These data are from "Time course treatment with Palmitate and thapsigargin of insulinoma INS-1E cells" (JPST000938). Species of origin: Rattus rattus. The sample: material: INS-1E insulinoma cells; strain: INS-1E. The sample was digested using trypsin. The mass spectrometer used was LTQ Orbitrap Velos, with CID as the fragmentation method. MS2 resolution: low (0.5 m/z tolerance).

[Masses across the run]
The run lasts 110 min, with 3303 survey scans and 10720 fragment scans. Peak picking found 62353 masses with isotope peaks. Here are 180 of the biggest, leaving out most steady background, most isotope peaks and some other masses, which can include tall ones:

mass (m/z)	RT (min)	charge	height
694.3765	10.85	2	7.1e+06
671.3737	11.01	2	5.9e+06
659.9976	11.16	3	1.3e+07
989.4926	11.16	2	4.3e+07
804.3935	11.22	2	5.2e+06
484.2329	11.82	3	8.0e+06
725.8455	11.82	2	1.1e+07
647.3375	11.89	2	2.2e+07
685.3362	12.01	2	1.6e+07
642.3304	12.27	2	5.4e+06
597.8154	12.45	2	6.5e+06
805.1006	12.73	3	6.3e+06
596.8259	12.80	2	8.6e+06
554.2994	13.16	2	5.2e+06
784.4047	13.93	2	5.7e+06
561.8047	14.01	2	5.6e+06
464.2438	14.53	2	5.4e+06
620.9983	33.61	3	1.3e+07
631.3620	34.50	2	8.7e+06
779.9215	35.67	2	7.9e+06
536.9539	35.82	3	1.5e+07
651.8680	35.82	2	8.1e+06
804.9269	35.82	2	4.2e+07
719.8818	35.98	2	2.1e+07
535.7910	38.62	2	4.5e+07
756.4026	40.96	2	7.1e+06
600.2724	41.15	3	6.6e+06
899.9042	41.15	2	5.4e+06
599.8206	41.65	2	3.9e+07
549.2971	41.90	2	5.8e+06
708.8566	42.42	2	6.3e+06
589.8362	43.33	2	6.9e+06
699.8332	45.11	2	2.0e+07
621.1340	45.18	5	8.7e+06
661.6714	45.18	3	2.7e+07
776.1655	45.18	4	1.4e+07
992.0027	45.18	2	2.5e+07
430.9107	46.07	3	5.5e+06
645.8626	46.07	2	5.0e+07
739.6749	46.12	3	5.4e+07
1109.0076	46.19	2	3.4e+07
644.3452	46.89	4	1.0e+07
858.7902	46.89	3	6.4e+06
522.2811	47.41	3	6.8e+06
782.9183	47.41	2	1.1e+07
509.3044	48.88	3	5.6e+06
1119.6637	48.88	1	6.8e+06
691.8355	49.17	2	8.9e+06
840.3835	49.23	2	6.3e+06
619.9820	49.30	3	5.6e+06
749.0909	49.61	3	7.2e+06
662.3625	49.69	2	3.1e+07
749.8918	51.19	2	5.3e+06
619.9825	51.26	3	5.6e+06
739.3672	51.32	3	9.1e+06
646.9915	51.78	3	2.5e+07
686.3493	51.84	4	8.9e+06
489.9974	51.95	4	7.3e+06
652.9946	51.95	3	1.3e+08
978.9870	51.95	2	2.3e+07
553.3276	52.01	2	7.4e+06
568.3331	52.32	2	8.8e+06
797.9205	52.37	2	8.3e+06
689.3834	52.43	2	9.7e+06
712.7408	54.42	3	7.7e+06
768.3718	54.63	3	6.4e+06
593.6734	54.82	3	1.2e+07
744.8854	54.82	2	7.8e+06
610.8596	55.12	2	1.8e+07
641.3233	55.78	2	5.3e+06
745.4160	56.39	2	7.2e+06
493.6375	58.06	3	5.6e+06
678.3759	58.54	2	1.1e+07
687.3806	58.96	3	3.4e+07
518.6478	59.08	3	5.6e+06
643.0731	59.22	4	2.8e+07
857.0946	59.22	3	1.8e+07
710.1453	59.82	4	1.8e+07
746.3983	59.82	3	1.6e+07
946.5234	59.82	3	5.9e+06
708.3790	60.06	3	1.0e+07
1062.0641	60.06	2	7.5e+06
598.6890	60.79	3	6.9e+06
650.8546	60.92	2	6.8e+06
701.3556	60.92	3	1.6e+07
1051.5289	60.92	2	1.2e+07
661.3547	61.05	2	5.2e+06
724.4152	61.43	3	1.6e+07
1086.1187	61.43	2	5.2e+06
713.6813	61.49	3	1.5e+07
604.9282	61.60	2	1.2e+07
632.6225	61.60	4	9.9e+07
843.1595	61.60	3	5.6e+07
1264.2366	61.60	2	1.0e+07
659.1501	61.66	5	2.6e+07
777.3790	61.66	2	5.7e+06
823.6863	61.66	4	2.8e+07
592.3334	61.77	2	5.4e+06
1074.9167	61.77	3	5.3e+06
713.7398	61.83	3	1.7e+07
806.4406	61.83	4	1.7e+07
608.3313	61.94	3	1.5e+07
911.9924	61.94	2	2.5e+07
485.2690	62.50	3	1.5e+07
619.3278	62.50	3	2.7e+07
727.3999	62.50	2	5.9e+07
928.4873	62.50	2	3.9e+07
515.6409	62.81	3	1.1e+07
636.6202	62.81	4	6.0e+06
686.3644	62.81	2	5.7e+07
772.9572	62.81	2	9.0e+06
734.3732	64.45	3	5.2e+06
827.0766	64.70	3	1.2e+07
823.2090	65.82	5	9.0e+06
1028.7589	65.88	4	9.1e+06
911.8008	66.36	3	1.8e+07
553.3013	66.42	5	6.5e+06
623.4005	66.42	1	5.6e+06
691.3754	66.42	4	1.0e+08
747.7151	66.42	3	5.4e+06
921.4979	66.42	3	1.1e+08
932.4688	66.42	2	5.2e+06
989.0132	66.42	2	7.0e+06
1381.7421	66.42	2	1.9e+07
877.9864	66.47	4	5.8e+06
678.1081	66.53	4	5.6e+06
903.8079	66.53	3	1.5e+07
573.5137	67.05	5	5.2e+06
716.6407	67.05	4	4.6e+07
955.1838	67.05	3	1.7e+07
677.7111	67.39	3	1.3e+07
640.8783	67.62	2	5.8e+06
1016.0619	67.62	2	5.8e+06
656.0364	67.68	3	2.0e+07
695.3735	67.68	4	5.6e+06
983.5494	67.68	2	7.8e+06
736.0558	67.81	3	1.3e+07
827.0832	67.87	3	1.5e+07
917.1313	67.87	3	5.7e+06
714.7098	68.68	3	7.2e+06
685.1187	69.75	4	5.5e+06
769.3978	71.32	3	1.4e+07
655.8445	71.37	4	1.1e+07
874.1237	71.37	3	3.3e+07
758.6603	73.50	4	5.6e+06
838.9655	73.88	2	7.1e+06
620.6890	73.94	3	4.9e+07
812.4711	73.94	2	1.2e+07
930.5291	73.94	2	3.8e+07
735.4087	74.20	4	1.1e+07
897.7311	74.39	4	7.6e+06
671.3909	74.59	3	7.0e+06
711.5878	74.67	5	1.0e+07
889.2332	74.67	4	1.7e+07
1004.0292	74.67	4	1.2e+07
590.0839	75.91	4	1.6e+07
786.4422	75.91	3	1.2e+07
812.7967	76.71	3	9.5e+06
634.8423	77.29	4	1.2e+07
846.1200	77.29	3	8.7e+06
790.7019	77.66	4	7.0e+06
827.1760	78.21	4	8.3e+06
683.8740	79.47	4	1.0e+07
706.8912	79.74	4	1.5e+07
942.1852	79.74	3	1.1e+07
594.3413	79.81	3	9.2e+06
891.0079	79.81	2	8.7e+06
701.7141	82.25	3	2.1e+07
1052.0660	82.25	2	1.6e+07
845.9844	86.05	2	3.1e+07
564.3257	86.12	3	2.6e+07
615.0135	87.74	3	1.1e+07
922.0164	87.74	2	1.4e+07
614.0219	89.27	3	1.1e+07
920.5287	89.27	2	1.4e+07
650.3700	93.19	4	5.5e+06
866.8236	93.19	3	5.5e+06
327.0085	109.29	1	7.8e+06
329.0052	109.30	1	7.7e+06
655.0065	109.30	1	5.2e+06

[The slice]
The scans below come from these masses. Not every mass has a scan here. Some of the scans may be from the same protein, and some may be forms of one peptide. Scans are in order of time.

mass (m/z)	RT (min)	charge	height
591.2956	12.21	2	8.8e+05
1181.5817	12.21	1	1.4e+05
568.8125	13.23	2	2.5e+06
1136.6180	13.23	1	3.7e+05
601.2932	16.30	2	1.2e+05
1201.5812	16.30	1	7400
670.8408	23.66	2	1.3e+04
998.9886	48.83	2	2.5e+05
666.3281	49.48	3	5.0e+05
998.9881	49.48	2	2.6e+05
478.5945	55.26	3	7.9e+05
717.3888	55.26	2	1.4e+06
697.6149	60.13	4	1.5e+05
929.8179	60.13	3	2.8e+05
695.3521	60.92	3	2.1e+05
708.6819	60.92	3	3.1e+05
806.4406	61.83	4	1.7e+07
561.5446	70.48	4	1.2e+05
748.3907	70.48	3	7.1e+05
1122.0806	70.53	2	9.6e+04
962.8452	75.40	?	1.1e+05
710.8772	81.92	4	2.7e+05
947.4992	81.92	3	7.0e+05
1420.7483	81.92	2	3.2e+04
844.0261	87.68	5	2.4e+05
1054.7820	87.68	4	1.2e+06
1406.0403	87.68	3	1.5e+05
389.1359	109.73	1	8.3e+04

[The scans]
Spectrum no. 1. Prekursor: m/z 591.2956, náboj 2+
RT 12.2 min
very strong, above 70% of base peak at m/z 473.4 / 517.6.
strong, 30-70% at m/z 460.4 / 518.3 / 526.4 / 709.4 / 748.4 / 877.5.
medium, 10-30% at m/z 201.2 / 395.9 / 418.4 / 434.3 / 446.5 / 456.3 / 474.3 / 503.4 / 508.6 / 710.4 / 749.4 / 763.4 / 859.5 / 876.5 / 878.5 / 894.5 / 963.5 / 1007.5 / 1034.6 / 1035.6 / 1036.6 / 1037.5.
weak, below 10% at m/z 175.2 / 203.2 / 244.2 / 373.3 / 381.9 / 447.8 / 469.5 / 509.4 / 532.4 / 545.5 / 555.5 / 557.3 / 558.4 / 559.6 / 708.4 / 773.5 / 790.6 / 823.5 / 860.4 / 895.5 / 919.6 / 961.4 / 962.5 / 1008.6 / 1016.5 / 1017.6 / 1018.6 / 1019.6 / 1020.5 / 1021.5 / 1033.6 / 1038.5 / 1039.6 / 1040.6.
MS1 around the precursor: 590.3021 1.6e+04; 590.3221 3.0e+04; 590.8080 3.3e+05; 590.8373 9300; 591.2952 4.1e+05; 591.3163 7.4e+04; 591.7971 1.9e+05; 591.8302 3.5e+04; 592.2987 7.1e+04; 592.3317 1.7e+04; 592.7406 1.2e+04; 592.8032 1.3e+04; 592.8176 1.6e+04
Rank 1: (+304.21)-EC(+57.02)DNALR
Confidence: high, 95%
Alternatives: none in contention
Source protein: Talin 1 (Tln1, A0A8I6ABG6, Rattus norvegicus)
Interpreted peaks: y1 at 175.2, b1 at 434.3, y4-NH3 at 456.3, y4 at 473.4, y4 isotope at 474.3, b3 at 709.4, b3 isotope at 710.4, y6 at 748.4, y6 isotope at 749.4, b4 at 823.5, b5-H2O at 876.5, b5-NH3 at 877.5, b5-NH3 isotope at 878.5, b5 at 894.5, b5 isotope at 895.5, b6 at 1007.5, b6 isotope at 1008.6

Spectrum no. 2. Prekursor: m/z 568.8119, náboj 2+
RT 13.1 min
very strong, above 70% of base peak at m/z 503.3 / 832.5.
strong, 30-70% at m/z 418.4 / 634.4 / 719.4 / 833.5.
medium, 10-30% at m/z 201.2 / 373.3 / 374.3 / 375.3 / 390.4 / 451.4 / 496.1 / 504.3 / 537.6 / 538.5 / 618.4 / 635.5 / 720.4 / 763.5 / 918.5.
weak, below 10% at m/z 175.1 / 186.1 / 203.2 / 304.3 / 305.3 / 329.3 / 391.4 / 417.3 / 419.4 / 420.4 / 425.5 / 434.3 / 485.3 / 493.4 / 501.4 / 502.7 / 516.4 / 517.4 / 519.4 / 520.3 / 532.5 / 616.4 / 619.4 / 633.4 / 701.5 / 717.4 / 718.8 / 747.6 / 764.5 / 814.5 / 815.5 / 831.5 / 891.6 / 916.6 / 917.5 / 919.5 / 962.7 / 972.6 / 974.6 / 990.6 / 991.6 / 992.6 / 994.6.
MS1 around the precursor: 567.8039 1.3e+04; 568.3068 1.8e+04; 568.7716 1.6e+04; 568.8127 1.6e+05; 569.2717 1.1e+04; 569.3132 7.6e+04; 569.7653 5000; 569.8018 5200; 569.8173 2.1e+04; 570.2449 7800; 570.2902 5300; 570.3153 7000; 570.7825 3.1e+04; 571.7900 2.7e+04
Rank 1: (+304.21)-LTDEQAR
Confidence: very high, 99%
Alternatives: none in contention
Source protein: Disks large homolog 1 (Dlg1, Q62696, Rattus norvegicus)
Interpreted peaks: y1 at 175.1, y3 at 374.3, a1 at 390.4, b1 at 418.4, b1 isotope at 419.4, y4-H2O at 485.3, b2-H2O at 501.4, y4 at 503.3, y4 isotope at 504.3, b2 at 519.4, b3-H2O at 616.4, y5 at 618.4, y5 isotope at 619.4, b3 at 634.4, b3 isotope at 635.5, y6 at 719.4, y6 isotope at 720.4, b4 at 763.5, b5 at 891.6, b6 at 962.7

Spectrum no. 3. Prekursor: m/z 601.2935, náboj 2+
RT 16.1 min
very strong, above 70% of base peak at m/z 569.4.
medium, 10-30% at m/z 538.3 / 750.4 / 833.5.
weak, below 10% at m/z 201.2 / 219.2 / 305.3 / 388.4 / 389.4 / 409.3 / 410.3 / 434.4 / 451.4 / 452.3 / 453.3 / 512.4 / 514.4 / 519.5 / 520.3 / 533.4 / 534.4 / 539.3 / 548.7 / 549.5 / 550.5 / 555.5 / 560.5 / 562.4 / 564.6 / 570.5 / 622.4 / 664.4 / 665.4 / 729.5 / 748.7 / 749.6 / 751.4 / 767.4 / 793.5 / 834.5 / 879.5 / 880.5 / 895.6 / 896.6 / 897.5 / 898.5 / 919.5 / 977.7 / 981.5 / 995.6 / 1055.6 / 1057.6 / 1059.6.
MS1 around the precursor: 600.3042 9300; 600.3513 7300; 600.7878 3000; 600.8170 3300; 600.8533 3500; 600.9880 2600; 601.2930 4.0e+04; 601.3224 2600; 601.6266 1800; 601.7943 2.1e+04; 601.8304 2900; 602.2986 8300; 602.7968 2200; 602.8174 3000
Rank 1: (+304.21)-M(+15.99)PDESFR
Confidence: very high, 99%
Alternatives: none in contention
Source protein: Plasma membrane calcium-transporting ATPase 2 (Atp2b2, P11506, Rattus norvegicus)
Interpreted peaks: y3 at 409.3, y3 isotope at 410.3, b1 at 452.3, b1 isotope at 453.3, y4-H2O at 520.3, y4 at 538.3, y4 isotope at 539.3, b2 at 549.5, b3 at 664.4, b3 isotope at 665.4, y6 at 750.4, y6 isotope at 751.4, b4 at 793.5

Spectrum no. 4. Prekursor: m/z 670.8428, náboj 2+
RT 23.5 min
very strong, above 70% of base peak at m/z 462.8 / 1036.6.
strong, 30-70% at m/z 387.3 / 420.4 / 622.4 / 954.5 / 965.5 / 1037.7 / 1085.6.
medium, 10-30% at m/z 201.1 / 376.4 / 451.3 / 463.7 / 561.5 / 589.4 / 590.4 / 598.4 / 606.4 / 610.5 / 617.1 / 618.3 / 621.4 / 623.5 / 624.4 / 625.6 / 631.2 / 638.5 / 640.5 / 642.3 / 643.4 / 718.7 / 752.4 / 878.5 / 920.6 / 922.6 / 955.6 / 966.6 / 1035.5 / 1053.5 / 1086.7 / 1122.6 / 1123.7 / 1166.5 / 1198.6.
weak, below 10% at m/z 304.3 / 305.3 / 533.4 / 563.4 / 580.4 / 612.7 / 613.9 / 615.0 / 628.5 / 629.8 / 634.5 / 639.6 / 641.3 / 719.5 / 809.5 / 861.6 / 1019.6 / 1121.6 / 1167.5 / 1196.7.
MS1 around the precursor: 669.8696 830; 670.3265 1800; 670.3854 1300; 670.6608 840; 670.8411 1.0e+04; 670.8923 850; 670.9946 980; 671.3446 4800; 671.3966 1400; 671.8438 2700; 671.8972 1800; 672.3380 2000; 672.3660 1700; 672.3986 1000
Rank 1: (+304.21)-ASC(+57.02)ESDVLR
Confidence: very high, 99%
Alternatives: none in contention
Source protein: Insulin-like growth factor 1 receptor (Igf1r, P24062, Rattus norvegicus)
Interpreted peaks: b1 at 376.4, y3 at 387.3, y5 at 589.4, y5 isotope at 590.4, b4 at 752.4, y7 at 878.5, b6 at 954.5, b6 isotope at 955.6, y8 at 965.5, y8 isotope at 966.6, b7-H2O at 1035.5, b7 at 1053.5, b8 at 1166.5, b8 isotope at 1167.5

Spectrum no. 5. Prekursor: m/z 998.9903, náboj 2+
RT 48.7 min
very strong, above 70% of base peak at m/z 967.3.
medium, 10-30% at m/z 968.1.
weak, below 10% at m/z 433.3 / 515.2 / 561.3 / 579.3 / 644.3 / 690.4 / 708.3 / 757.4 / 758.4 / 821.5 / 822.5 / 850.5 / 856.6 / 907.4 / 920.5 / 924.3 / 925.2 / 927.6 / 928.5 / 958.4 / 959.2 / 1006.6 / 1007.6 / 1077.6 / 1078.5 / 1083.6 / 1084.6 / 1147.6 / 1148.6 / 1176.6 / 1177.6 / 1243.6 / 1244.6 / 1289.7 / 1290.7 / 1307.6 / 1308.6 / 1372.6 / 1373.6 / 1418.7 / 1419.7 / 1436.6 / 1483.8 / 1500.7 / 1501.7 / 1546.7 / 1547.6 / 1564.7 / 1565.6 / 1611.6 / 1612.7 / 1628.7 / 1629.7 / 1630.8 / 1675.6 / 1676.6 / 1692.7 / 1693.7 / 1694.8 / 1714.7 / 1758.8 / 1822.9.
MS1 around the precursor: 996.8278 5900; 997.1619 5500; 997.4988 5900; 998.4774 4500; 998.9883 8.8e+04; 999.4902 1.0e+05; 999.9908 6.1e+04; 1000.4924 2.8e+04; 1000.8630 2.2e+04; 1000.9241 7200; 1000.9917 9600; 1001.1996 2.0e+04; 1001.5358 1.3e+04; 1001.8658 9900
Rank 1: (+304.21)-QQEC(+57.02)GVAVLEQM(+15.99)ER
Confidence: very high, 99%
Alternatives: none in contention
Source protein: Evolutionarily conserved signaling intermediate in Toll pathway, mitochondrial (Ecsit, Q5XIC2, Rattus norvegicus)
Interpreted peaks: b1 at 433.3, b2 at 561.3, y4 at 579.3, b3 at 690.4, y5 at 708.3, y6 at 821.5, y6 isotope at 822.5, b5 at 907.4, b6 at 1006.6, b6 isotope at 1007.6, b7 at 1077.6, b7 isotope at 1078.5, b8 at 1176.6, b8 isotope at 1177.6, y11 at 1307.6, y11 isotope at 1308.6, y13 at 1564.7, y13 isotope at 1565.6, b13 at 1822.9

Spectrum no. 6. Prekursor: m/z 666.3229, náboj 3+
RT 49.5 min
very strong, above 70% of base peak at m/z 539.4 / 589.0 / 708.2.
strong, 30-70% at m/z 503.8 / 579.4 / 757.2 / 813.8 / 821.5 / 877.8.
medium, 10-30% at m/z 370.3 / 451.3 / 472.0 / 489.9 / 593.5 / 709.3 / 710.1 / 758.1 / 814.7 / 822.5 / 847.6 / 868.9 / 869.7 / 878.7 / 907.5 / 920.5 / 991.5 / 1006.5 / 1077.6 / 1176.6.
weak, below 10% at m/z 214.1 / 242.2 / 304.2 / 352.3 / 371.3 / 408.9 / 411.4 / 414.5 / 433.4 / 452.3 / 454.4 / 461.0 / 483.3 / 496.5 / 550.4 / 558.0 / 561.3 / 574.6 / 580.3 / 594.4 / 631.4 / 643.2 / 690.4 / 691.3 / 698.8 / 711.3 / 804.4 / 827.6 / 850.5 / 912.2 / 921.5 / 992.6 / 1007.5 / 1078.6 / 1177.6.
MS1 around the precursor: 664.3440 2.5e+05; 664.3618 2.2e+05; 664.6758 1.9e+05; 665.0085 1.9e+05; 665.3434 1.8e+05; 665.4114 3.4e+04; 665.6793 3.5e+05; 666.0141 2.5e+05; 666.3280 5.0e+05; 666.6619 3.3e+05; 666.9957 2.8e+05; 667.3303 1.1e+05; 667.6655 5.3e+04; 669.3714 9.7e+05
Same neutral mass as scan 5, in a different charge state. Shared peaks include that scan's b3, b5, b6, b7, b8, y4, y5 and y6.
Rank 1: (+304.21)-QQEC(+57.02)GVAVLEQM(+15.99)ER
Confidence: high, 90%
Alternatives: none in contention
Source protein: Evolutionarily conserved signaling intermediate in Toll pathway, mitochondrial (Ecsit, Q5XIC2, Rattus norvegicus)
Interpreted peaks: y2 at 304.2, y6 2+ at 411.4, b1 at 433.4, y3 at 451.3, y3 isotope at 452.3, y7 2+ at 461.0, y8 2+ at 496.5, b6 2+ at 503.8, b7 2+ at 539.4, y10 2+ at 574.6, y4 at 579.4, y4 isotope at 580.3, b8 2+ at 589.0, b3 at 690.4, y5 at 708.2, y5 isotope at 709.3, y6-NH3 at 804.4, y6 at 821.5, b12 2+ at 847.6, b4 at 850.5, b5 at 907.5, b13 2+ at 912.2, y7 at 920.5, y7 isotope at 921.5, y8 at 991.5, y8 isotope at 992.6, b6 at 1006.5, b6 isotope at 1007.5, b7 at 1077.6, b7 isotope at 1078.6, b8 at 1176.6, b8 isotope at 1177.6

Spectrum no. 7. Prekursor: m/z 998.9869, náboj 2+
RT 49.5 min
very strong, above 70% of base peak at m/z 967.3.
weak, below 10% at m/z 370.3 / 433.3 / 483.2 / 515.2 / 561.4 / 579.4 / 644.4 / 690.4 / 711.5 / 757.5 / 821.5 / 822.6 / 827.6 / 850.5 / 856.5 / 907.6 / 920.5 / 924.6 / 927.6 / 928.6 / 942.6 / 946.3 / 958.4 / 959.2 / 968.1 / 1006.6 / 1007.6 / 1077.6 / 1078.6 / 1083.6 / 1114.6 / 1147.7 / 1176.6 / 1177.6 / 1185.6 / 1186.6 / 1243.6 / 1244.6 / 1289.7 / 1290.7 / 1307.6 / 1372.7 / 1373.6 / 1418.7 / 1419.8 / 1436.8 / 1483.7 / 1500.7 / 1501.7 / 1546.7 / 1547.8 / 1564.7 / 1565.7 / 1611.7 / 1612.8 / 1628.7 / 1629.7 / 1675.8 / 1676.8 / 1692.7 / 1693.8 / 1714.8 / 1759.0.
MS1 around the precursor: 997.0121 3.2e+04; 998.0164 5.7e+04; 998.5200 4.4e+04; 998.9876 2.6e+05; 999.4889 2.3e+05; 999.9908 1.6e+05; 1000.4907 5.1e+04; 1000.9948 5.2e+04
Same precursor as scan 5. The peaks in common include scan 5's b1, b2, b3, b6, b7, b8, y6 and y11.
Rank 1: (+304.21)-QQEC(+57.02)GVAVLEQM(+15.99)ER
Confidence: very high, 99%
Alternatives: none in contention
Source protein: Evolutionarily conserved signaling intermediate in Toll pathway, mitochondrial (Ecsit, Q5XIC2, Rattus norvegicus)
Interpreted peaks: b1 at 433.3, b2 at 561.4, b3 at 690.4, y6 at 821.5, b4 at 850.5, b6 at 1006.6, b6 isotope at 1007.6, b7 at 1077.6, b7 isotope at 1078.6, b8 at 1176.6, b8 isotope at 1177.6, y11 at 1307.6, b12-H2O at 1675.8

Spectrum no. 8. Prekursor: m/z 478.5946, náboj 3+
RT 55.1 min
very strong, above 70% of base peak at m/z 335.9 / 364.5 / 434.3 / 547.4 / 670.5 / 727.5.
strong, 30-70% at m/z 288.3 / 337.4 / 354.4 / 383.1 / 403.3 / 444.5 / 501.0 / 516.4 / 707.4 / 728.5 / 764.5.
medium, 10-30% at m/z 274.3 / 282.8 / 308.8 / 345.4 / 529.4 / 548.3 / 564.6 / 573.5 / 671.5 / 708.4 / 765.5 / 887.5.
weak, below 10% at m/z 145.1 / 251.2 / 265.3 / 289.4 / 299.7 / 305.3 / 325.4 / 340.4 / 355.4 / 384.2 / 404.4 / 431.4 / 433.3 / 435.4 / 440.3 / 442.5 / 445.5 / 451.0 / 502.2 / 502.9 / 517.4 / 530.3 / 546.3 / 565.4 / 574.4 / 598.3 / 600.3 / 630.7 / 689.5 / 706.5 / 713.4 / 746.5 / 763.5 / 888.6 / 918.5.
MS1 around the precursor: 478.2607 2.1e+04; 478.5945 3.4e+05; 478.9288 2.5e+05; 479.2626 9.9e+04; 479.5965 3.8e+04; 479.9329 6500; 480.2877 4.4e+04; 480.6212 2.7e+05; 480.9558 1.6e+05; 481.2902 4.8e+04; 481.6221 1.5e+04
Rank 1: (+304.21)-EIC(+57.02)GPGIDIR
Confidence: very high, 99%
Alternatives: none in contention
Source protein: Insulin-like growth factor 1 receptor (Igf1r, P24062, Rattus norvegicus)
Interpreted peaks: b2 2+ at 274.3, y2 at 288.3, y6 2+ at 335.9, y7 2+ at 364.5, y3 at 403.3, y3 isotope at 404.4, b5 2+ at 431.4, b1 at 434.3, b1 isotope at 435.4, y8 2+ at 444.5, y9 2+ at 501.0, y4 at 516.4, y4 isotope at 517.4, b2-H2O at 529.4, b2-H2O isotope at 530.3, b2 at 547.4, b2 isotope at 548.3, y5 at 573.5, y5 isotope at 574.4, y6 at 670.5, y6 isotope at 671.5, b3-H2O at 689.5, b3 at 707.4, b3 isotope at 708.4, y7 at 727.5, y7 isotope at 728.5, b4-H2O at 746.5, b4 at 764.5, b4 isotope at 765.5, y8 at 887.5, y8 isotope at 888.6, b6 at 918.5

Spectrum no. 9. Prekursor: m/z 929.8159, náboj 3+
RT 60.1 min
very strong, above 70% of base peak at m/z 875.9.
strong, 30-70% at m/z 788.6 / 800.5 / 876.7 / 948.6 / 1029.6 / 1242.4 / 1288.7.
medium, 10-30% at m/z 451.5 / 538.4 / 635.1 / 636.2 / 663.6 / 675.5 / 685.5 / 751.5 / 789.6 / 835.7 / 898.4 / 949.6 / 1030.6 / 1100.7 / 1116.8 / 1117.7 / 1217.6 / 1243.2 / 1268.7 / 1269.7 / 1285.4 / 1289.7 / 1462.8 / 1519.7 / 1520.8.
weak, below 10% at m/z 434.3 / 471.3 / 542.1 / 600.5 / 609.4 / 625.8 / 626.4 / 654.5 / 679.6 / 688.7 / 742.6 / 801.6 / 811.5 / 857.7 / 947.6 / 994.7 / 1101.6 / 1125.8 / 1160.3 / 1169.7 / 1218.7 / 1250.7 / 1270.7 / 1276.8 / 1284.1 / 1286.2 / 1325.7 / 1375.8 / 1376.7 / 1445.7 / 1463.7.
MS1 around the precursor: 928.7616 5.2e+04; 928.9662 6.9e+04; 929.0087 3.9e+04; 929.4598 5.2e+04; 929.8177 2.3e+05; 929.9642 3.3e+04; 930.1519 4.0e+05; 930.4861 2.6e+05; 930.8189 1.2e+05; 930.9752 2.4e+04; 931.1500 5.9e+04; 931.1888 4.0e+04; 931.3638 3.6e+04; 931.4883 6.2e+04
Rank 1: (+304.21)-ELQIC(+57.02)PATASSGPAATQDFSK(+304.21)
Confidence: very high, 99%
Alternatives: none in contention
Source protein: Tyrosine-protein kinase (Q2PYT3, Rattus norvegicus)
Interpreted peaks: b1 at 434.3, y1 at 451.5, y2 at 538.4, y9 2+ at 635.1, y10-H2O 2+ at 654.5, y10 2+ at 663.6, b3 at 675.5, b10-H2O 2+ at 679.6, y3 at 685.5, b10 2+ at 688.7, b12-H2O 2+ at 751.5, b4 at 788.6, b4 isotope at 789.6, y4 at 800.5, y4 isotope at 801.6, b14-H2O 2+ at 835.7, b5 at 948.6, b5 isotope at 949.6, b17 2+ at 994.7, y6 at 1029.6, y6 isotope at 1030.6, y7 at 1100.7, y7 isotope at 1101.6, b7 or b19-H2O 2+ at 1116.8, b19 2+ at 1125.8, b20-H2O 2+ at 1160.3, b8 at 1217.6, b8 isotope at 1218.7, y9-H2O at 1250.7, y9 at 1268.7, y9 isotope at 1269.7, b9 at 1288.7, b9 isotope at 1289.7, y10 at 1325.7, b10 at 1375.8, b10 isotope at 1376.7, b11-NH3 at 1445.7, b11 at 1462.8, b11 isotope at 1463.7, b12 at 1519.7, b12 isotope at 1520.8

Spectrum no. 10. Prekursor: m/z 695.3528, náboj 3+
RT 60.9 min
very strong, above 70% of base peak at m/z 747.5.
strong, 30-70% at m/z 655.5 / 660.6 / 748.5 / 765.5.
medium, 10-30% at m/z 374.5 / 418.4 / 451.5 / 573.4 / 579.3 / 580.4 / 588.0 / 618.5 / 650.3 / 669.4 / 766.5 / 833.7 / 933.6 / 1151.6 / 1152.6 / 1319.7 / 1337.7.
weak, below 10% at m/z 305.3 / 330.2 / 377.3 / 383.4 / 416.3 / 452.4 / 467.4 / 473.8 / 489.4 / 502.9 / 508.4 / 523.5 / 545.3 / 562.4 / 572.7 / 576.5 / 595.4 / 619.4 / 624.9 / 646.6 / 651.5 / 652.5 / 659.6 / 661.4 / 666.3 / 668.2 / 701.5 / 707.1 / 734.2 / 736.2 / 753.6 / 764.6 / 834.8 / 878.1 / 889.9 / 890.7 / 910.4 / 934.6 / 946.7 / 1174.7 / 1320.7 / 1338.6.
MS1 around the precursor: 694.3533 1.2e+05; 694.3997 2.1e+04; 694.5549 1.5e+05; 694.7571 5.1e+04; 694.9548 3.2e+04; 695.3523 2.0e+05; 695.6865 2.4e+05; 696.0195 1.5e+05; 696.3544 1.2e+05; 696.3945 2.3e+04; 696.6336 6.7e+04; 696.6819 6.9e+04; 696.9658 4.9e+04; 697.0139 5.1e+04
Rank 1: (+304.21)-LAEM(+15.99)PAD(-18.01)SGYPAYLGAR
Confidence: low, 50%
Alternatives: (+304.21)-LAEM(+15.99)PADS(-18.01)GYPAYLGAR - low, 40%
These differ only in where the modification sits.
Source protein: V-type proton ATPase catalytic subunit A (Atp6v1a, A0A1W2Q641, Rattus norvegicus)
Interpreted peaks, assuming the first: y7 2+ at 374.5, y4 at 416.3, b1 at 418.4, b2 at 489.4, y5-NH3 at 562.4, y11 2+ at 576.5, y5 at 579.3, b9 2+ at 588.0, b3 at 618.5, b3 isotope at 619.4, y6 at 650.3, y13 2+ at 660.6, b10 2+ at 669.4, y14 2+ at 734.2, y7 at 747.5, y7 isotope at 748.5, b12 2+ at 753.6, b4 at 765.5, b4 isotope at 766.5, b6 at 933.6, b6 isotope at 934.6, b16-H2O 2+ at 946.7, y11 at 1151.6, y11 isotope at 1152.6, b9 at 1174.7, y13 at 1319.7, y13 isotope at 1320.7, b10 at 1337.7, b10 isotope at 1338.6

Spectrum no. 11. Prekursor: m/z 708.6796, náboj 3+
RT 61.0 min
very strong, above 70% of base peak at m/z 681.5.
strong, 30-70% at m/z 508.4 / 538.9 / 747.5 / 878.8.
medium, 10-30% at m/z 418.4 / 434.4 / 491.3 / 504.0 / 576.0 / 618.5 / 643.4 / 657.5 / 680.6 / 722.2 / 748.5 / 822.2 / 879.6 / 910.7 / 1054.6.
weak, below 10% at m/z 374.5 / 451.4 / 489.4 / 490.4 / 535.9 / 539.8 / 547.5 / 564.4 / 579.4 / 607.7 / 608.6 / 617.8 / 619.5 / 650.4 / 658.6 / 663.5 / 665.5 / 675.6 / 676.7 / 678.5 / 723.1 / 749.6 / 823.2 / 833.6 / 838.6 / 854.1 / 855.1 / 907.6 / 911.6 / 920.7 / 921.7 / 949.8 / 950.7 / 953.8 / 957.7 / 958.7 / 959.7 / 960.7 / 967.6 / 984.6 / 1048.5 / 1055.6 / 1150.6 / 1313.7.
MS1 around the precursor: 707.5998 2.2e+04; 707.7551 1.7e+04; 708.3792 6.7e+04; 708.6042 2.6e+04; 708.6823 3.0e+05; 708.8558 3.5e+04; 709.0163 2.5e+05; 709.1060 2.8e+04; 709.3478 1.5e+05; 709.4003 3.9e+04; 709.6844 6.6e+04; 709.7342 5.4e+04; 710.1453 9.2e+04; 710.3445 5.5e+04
Rank 1: (+304.21)-LAEM(+15.99)PADSGYPAYLGAR plus a sodium ion in place of a proton (+21.982 Da), site not determined
Confidence: moderate, 75%
Alternatives: (+304.21)-LAEMP(+15.99)ADSGYPAYLGAR plus a sodium ion in place of a proton (+21.982 Da), site not determined - very low, 10%
These differ only in where the modification sits.
Source protein: V-type proton ATPase catalytic subunit A (Atp6v1a, A0A1W2Q641, Rattus norvegicus)
Interpreted peaks, assuming the first: b1 at 418.4, b2 at 489.4, b7 2+ at 535.9, y5 at 579.4, b3 at 618.5, b3 isotope at 619.5, y6 at 650.4, y13 2+ or b10-H2O 2+ at 680.6, y7 at 747.5, y7 isotope at 748.5, y16 2+ at 854.1, y8 at 910.7, y9 at 967.6, y10 at 1054.6, y10 isotope at 1055.6

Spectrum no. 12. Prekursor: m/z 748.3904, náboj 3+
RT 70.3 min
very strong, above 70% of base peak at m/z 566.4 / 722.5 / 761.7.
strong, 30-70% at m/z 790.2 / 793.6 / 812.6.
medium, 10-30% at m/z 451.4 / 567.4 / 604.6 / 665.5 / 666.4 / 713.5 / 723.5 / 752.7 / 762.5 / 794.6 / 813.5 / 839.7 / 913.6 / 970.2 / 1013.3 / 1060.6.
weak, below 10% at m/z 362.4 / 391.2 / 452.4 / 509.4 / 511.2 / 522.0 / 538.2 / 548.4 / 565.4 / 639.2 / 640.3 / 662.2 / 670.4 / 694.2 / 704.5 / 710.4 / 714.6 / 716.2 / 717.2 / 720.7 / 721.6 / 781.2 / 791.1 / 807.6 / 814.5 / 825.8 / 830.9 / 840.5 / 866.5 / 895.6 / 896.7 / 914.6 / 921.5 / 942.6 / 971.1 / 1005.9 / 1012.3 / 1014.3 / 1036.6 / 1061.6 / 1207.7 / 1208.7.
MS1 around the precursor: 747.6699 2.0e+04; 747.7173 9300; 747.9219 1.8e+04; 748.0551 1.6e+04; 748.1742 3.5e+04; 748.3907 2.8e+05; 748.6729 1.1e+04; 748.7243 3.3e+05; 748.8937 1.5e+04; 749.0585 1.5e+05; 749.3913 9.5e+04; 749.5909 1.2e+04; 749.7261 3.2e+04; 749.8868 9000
Rank 1: (+304.21)-GFGFVTFM(+15.99)DQAGVDK(+304.21)
Confidence: very high, 99%
Alternatives: none in contention
Source protein: RNA-binding protein Musashi homolog 1 (Msi1, Q8K3P4, Rattus norvegicus)
Interpreted peaks: b1 at 362.4, y1 at 451.4, y1 isotope at 452.4, b2 at 509.4, y2 or b3 at 566.4, b8 2+ at 604.6, y3 at 665.5, y3 isotope at 666.4, y4-H2O at 704.5, b4 at 713.5, b4 isotope at 714.6, y4 at 722.5, y4 isotope at 723.5, b11-H2O 2+ at 752.7, b11 2+ at 761.7, b12 2+ at 790.2, y5 at 793.6, y5 isotope at 794.6, b5 at 812.6, b5 isotope at 813.5, y12 2+ or b13 2+ at 839.7, b6-H2O at 895.6, b6-H2O isotope at 896.7, b6 at 913.6, b6 isotope at 914.6, y7 at 1036.6, b7 at 1060.6, b7 isotope at 1061.6, b8 at 1207.7, b8 isotope at 1208.7

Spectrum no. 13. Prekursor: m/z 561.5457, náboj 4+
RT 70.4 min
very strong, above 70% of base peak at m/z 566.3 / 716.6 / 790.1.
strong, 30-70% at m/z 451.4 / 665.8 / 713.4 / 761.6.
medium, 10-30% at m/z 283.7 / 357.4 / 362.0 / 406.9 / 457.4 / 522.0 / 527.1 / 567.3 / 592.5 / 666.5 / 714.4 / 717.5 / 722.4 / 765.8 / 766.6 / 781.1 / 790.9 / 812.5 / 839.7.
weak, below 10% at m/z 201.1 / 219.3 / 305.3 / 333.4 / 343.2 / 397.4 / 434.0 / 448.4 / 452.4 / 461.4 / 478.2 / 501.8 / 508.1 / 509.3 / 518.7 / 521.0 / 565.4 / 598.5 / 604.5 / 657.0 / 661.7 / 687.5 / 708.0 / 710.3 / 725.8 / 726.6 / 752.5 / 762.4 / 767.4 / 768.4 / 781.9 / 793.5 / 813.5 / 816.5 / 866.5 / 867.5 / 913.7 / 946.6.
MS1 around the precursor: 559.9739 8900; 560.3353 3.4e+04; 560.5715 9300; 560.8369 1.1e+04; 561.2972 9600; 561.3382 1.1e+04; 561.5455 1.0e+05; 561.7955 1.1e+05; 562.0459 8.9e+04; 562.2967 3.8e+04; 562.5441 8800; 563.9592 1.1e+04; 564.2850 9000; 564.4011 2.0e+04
The same neutral mass as scan 12, at another charge and at about the same time. Recurring here: scan 12's b4, b5, b8 2+, b11 2+, b12 2+, y1, y4 and y5.
Rank 1: (+304.21)-GFGFVTFM(+15.99)DQAGVDK(+304.21)
Confidence: very high, 99%
Alternatives: none in contention
Source protein: RNA-binding protein Musashi homolog 1 (Msi1, Q8K3P4, Rattus norvegicus)
Interpreted peaks: y2 2+ or b3 2+ at 283.7, b4 2+ at 357.4, y4 2+ at 362.0, y5 2+ at 397.4, b5 2+ at 406.9, y1 at 451.4, y1 isotope at 452.4, b6 2+ at 457.4, y6 2+ at 461.4, b7-H2O 2+ at 522.0, y2 or b3 at 566.3, y8 2+ at 592.5, b8 2+ at 604.5, y9 2+ at 665.8, b4 at 713.4, b4 isotope at 714.4, y10 2+ at 716.6, y4 at 722.4, b11 2+ at 761.6, y11 2+ at 765.8, b12-H2O 2+ at 781.1, b12 2+ at 790.1, y5 at 793.5, b5 at 812.5, b5 isotope at 813.5, y12 2+ or b13 2+ at 839.7

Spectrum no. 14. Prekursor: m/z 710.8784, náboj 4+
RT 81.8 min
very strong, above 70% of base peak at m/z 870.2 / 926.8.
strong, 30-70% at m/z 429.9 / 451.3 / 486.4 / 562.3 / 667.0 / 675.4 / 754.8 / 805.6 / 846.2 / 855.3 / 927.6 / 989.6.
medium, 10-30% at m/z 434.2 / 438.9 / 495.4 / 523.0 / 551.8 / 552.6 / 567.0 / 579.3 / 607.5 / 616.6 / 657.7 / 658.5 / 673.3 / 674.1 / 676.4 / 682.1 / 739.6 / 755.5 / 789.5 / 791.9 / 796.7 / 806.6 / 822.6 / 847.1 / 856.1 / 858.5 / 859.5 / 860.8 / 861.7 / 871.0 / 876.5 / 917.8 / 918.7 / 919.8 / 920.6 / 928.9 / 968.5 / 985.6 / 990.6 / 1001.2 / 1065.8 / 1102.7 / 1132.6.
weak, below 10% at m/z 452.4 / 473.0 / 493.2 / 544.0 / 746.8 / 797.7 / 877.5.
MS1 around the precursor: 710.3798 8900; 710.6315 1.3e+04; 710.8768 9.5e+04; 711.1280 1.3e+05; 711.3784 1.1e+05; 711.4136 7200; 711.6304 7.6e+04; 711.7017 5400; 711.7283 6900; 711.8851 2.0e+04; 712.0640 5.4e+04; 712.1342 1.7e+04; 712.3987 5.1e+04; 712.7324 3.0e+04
Rank 1: (+304.21)-EQLNSLLETYNVFYENQK(+304.21)
Confidence: very high, 99%
Alternatives: none in contention
Source protein: Ras association domain-containing protein 6 (Rassf6, Q4QR82, Rattus norvegicus)
Interpreted peaks: b1 at 434.2, y1 at 451.3, y1 isotope at 452.4, b2 at 562.3, y6 2+ at 567.0, y2 at 579.3, y7 2+ or b8 2+ at 616.6, b9 2+ at 667.0, b3 at 675.4, y9 2+ at 754.8, b4 at 789.5, y10 2+ or b11 2+ at 805.6, y4 at 822.6, b12-H2O 2+ at 846.2, b12 2+ at 855.3, y11 2+ at 870.2, b5 at 876.5, b5 isotope at 877.5, y12 2+ at 926.8, y5-NH3 at 968.5, y5 at 985.6, b6 at 989.6, b6 isotope at 990.6, b7 at 1102.7, y6 at 1132.6

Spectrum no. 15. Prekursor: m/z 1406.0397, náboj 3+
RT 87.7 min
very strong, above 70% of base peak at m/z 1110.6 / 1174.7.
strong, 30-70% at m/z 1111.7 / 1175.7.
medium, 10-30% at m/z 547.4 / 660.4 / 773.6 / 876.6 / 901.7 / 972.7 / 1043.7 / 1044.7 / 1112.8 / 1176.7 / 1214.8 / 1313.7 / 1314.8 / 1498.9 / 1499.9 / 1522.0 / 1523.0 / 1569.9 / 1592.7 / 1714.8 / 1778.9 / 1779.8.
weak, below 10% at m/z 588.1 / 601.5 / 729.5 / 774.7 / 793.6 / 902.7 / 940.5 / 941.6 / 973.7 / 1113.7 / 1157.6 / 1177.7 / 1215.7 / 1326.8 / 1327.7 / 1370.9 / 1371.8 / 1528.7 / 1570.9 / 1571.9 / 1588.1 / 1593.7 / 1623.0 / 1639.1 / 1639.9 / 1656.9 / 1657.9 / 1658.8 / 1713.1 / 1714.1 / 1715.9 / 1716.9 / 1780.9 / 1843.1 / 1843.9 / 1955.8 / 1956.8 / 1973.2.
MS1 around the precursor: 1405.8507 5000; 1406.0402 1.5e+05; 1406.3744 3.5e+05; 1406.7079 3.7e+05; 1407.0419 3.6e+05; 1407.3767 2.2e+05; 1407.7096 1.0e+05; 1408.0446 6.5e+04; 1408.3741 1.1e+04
Rank 1: (+304.21)-QNLLQAAGNVGQASGELLQQIGESDTDPHFQM(+15.99)FVPR
Confidence: very high, 99%
Alternatives: none in contention
Source protein: Talin 1 (Tln1, A0A8I6ABG6, Rattus norvegicus)
Interpreted peaks: b2 at 547.4, y9 2+ at 588.1, b3 at 660.4, b4 at 773.6, b4 isotope at 774.7, y6 at 793.6, b5 at 901.7, b5 isotope at 902.7, y7 at 940.5, y7 isotope at 941.6, b6 at 972.7, b6 isotope at 973.7, b7 at 1043.7, b7 isotope at 1044.7, y9-NH3 at 1157.6, y9 at 1174.7, y9 isotope at 1175.7, b9 at 1214.8, b9 isotope at 1215.7, b10 at 1313.7, b10 isotope at 1314.8, b11 at 1370.9, b12 at 1498.9, b12 isotope at 1499.9, b27 2+ at 1522.0, b13 at 1569.9, b13 isotope at 1570.9, y13 at 1592.7, y13 isotope at 1593.7, y30 2+ at 1623.0, b29 2+ at 1639.1, b14 at 1656.9, b14 isotope at 1657.9, y15 at 1778.9, b16 at 1843.1, b34 2+ at 1973.2

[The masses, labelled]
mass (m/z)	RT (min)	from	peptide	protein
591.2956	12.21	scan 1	(+304.21)-EC(+57.02)DNALR	Tln1
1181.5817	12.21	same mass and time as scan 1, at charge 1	(+304.21)-EC(+57.02)DNALR	Tln1
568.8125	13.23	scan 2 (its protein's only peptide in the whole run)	(+304.21)-LTDEQAR	Dlg1 (rests on one peptide)
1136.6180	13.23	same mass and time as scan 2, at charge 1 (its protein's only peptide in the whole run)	(+304.21)-LTDEQAR	Dlg1 (rests on one peptide)
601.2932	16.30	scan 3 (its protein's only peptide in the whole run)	(+304.21)-M(+15.99)PDESFR	Atp2b2 (rests on one peptide)
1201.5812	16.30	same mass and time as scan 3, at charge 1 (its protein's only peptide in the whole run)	(+304.21)-M(+15.99)PDESFR	Atp2b2 (rests on one peptide)
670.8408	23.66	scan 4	(+304.21)-ASC(+57.02)ESDVLR	Igf1r
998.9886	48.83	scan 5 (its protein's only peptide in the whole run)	(+304.21)-QQEC(+57.02)GVAVLEQM(+15.99)ER	Ecsit (rests on one peptide)
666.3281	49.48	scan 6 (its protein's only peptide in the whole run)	(+304.21)-QQEC(+57.02)GVAVLEQM(+15.99)ER	Ecsit (rests on one peptide)
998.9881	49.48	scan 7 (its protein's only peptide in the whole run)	(+304.21)-QQEC(+57.02)GVAVLEQM(+15.99)ER	Ecsit (rests on one peptide)
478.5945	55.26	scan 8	(+304.21)-EIC(+57.02)GPGIDIR	Igf1r
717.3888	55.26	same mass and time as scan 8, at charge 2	(+304.21)-EIC(+57.02)GPGIDIR	Igf1r
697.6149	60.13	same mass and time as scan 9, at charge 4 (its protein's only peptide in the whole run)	(+304.21)-ELQIC(+57.02)PATASSGPAATQDFSK(+304.21)	Tyrosine-protein kinase (Q2PYT3) (rests on one peptide)
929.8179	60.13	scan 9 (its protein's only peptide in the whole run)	(+304.21)-ELQIC(+57.02)PATASSGPAATQDFSK(+304.21)	Tyrosine-protein kinase (Q2PYT3) (rests on one peptide)
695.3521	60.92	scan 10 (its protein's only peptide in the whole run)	(+304.21)-LAEM(+15.99)PAD(-18.01)SGYPAYLGAR (site uncertain)	Atp6v1a (rests on one peptide)
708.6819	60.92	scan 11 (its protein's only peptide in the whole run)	(+304.21)-LAEM(+15.99)PADSGYPAYLGAR plus a sodium ion in place of a proton (+21.982 Da), site not determined (site uncertain)	Atp6v1a (rests on one peptide)
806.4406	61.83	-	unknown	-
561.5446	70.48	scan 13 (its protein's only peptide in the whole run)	(+304.21)-GFGFVTFM(+15.99)DQAGVDK(+304.21)	Msi1 (rests on one peptide)
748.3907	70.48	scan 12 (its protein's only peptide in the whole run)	(+304.21)-GFGFVTFM(+15.99)DQAGVDK(+304.21)	Msi1 (rests on one peptide)
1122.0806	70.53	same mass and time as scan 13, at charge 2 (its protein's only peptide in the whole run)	(+304.21)-GFGFVTFM(+15.99)DQAGVDK(+304.21)	Msi1 (rests on one peptide)
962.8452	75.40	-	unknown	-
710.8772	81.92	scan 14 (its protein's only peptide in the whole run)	(+304.21)-EQLNSLLETYNVFYENQK(+304.21)	Rassf6 (rests on one peptide)
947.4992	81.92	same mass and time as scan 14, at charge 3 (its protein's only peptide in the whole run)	(+304.21)-EQLNSLLETYNVFYENQK(+304.21)	Rassf6 (rests on one peptide)
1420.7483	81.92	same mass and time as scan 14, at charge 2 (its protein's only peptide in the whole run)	(+304.21)-EQLNSLLETYNVFYENQK(+304.21)	Rassf6 (rests on one peptide)
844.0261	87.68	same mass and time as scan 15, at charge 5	(+304.21)-QNLLQAAGNVGQASGELLQQIGESDTDPHFQM(+15.99)FVPR	Tln1
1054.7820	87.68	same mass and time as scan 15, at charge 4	(+304.21)-QNLLQAAGNVGQASGELLQQIGESDTDPHFQM(+15.99)FVPR	Tln1
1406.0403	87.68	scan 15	(+304.21)-QNLLQAAGNVGQASGELLQQIGESDTDPHFQM(+15.99)FVPR	Tln1
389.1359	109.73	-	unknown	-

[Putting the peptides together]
- Scans 1 and 15: 2 peptides of Talin 1 (Tln1, A0A8I6ABG6, Rattus norvegicus). These scans cover residues 635-670 and 1379-1385 of its 2558 residues.
- Scans 4 and 8: 2 peptides of Insulin-like growth factor 1 receptor (Igf1r, P24062, Rattus norvegicus). These scans cover residues 31-40 and 487-495 of its 1370 residues.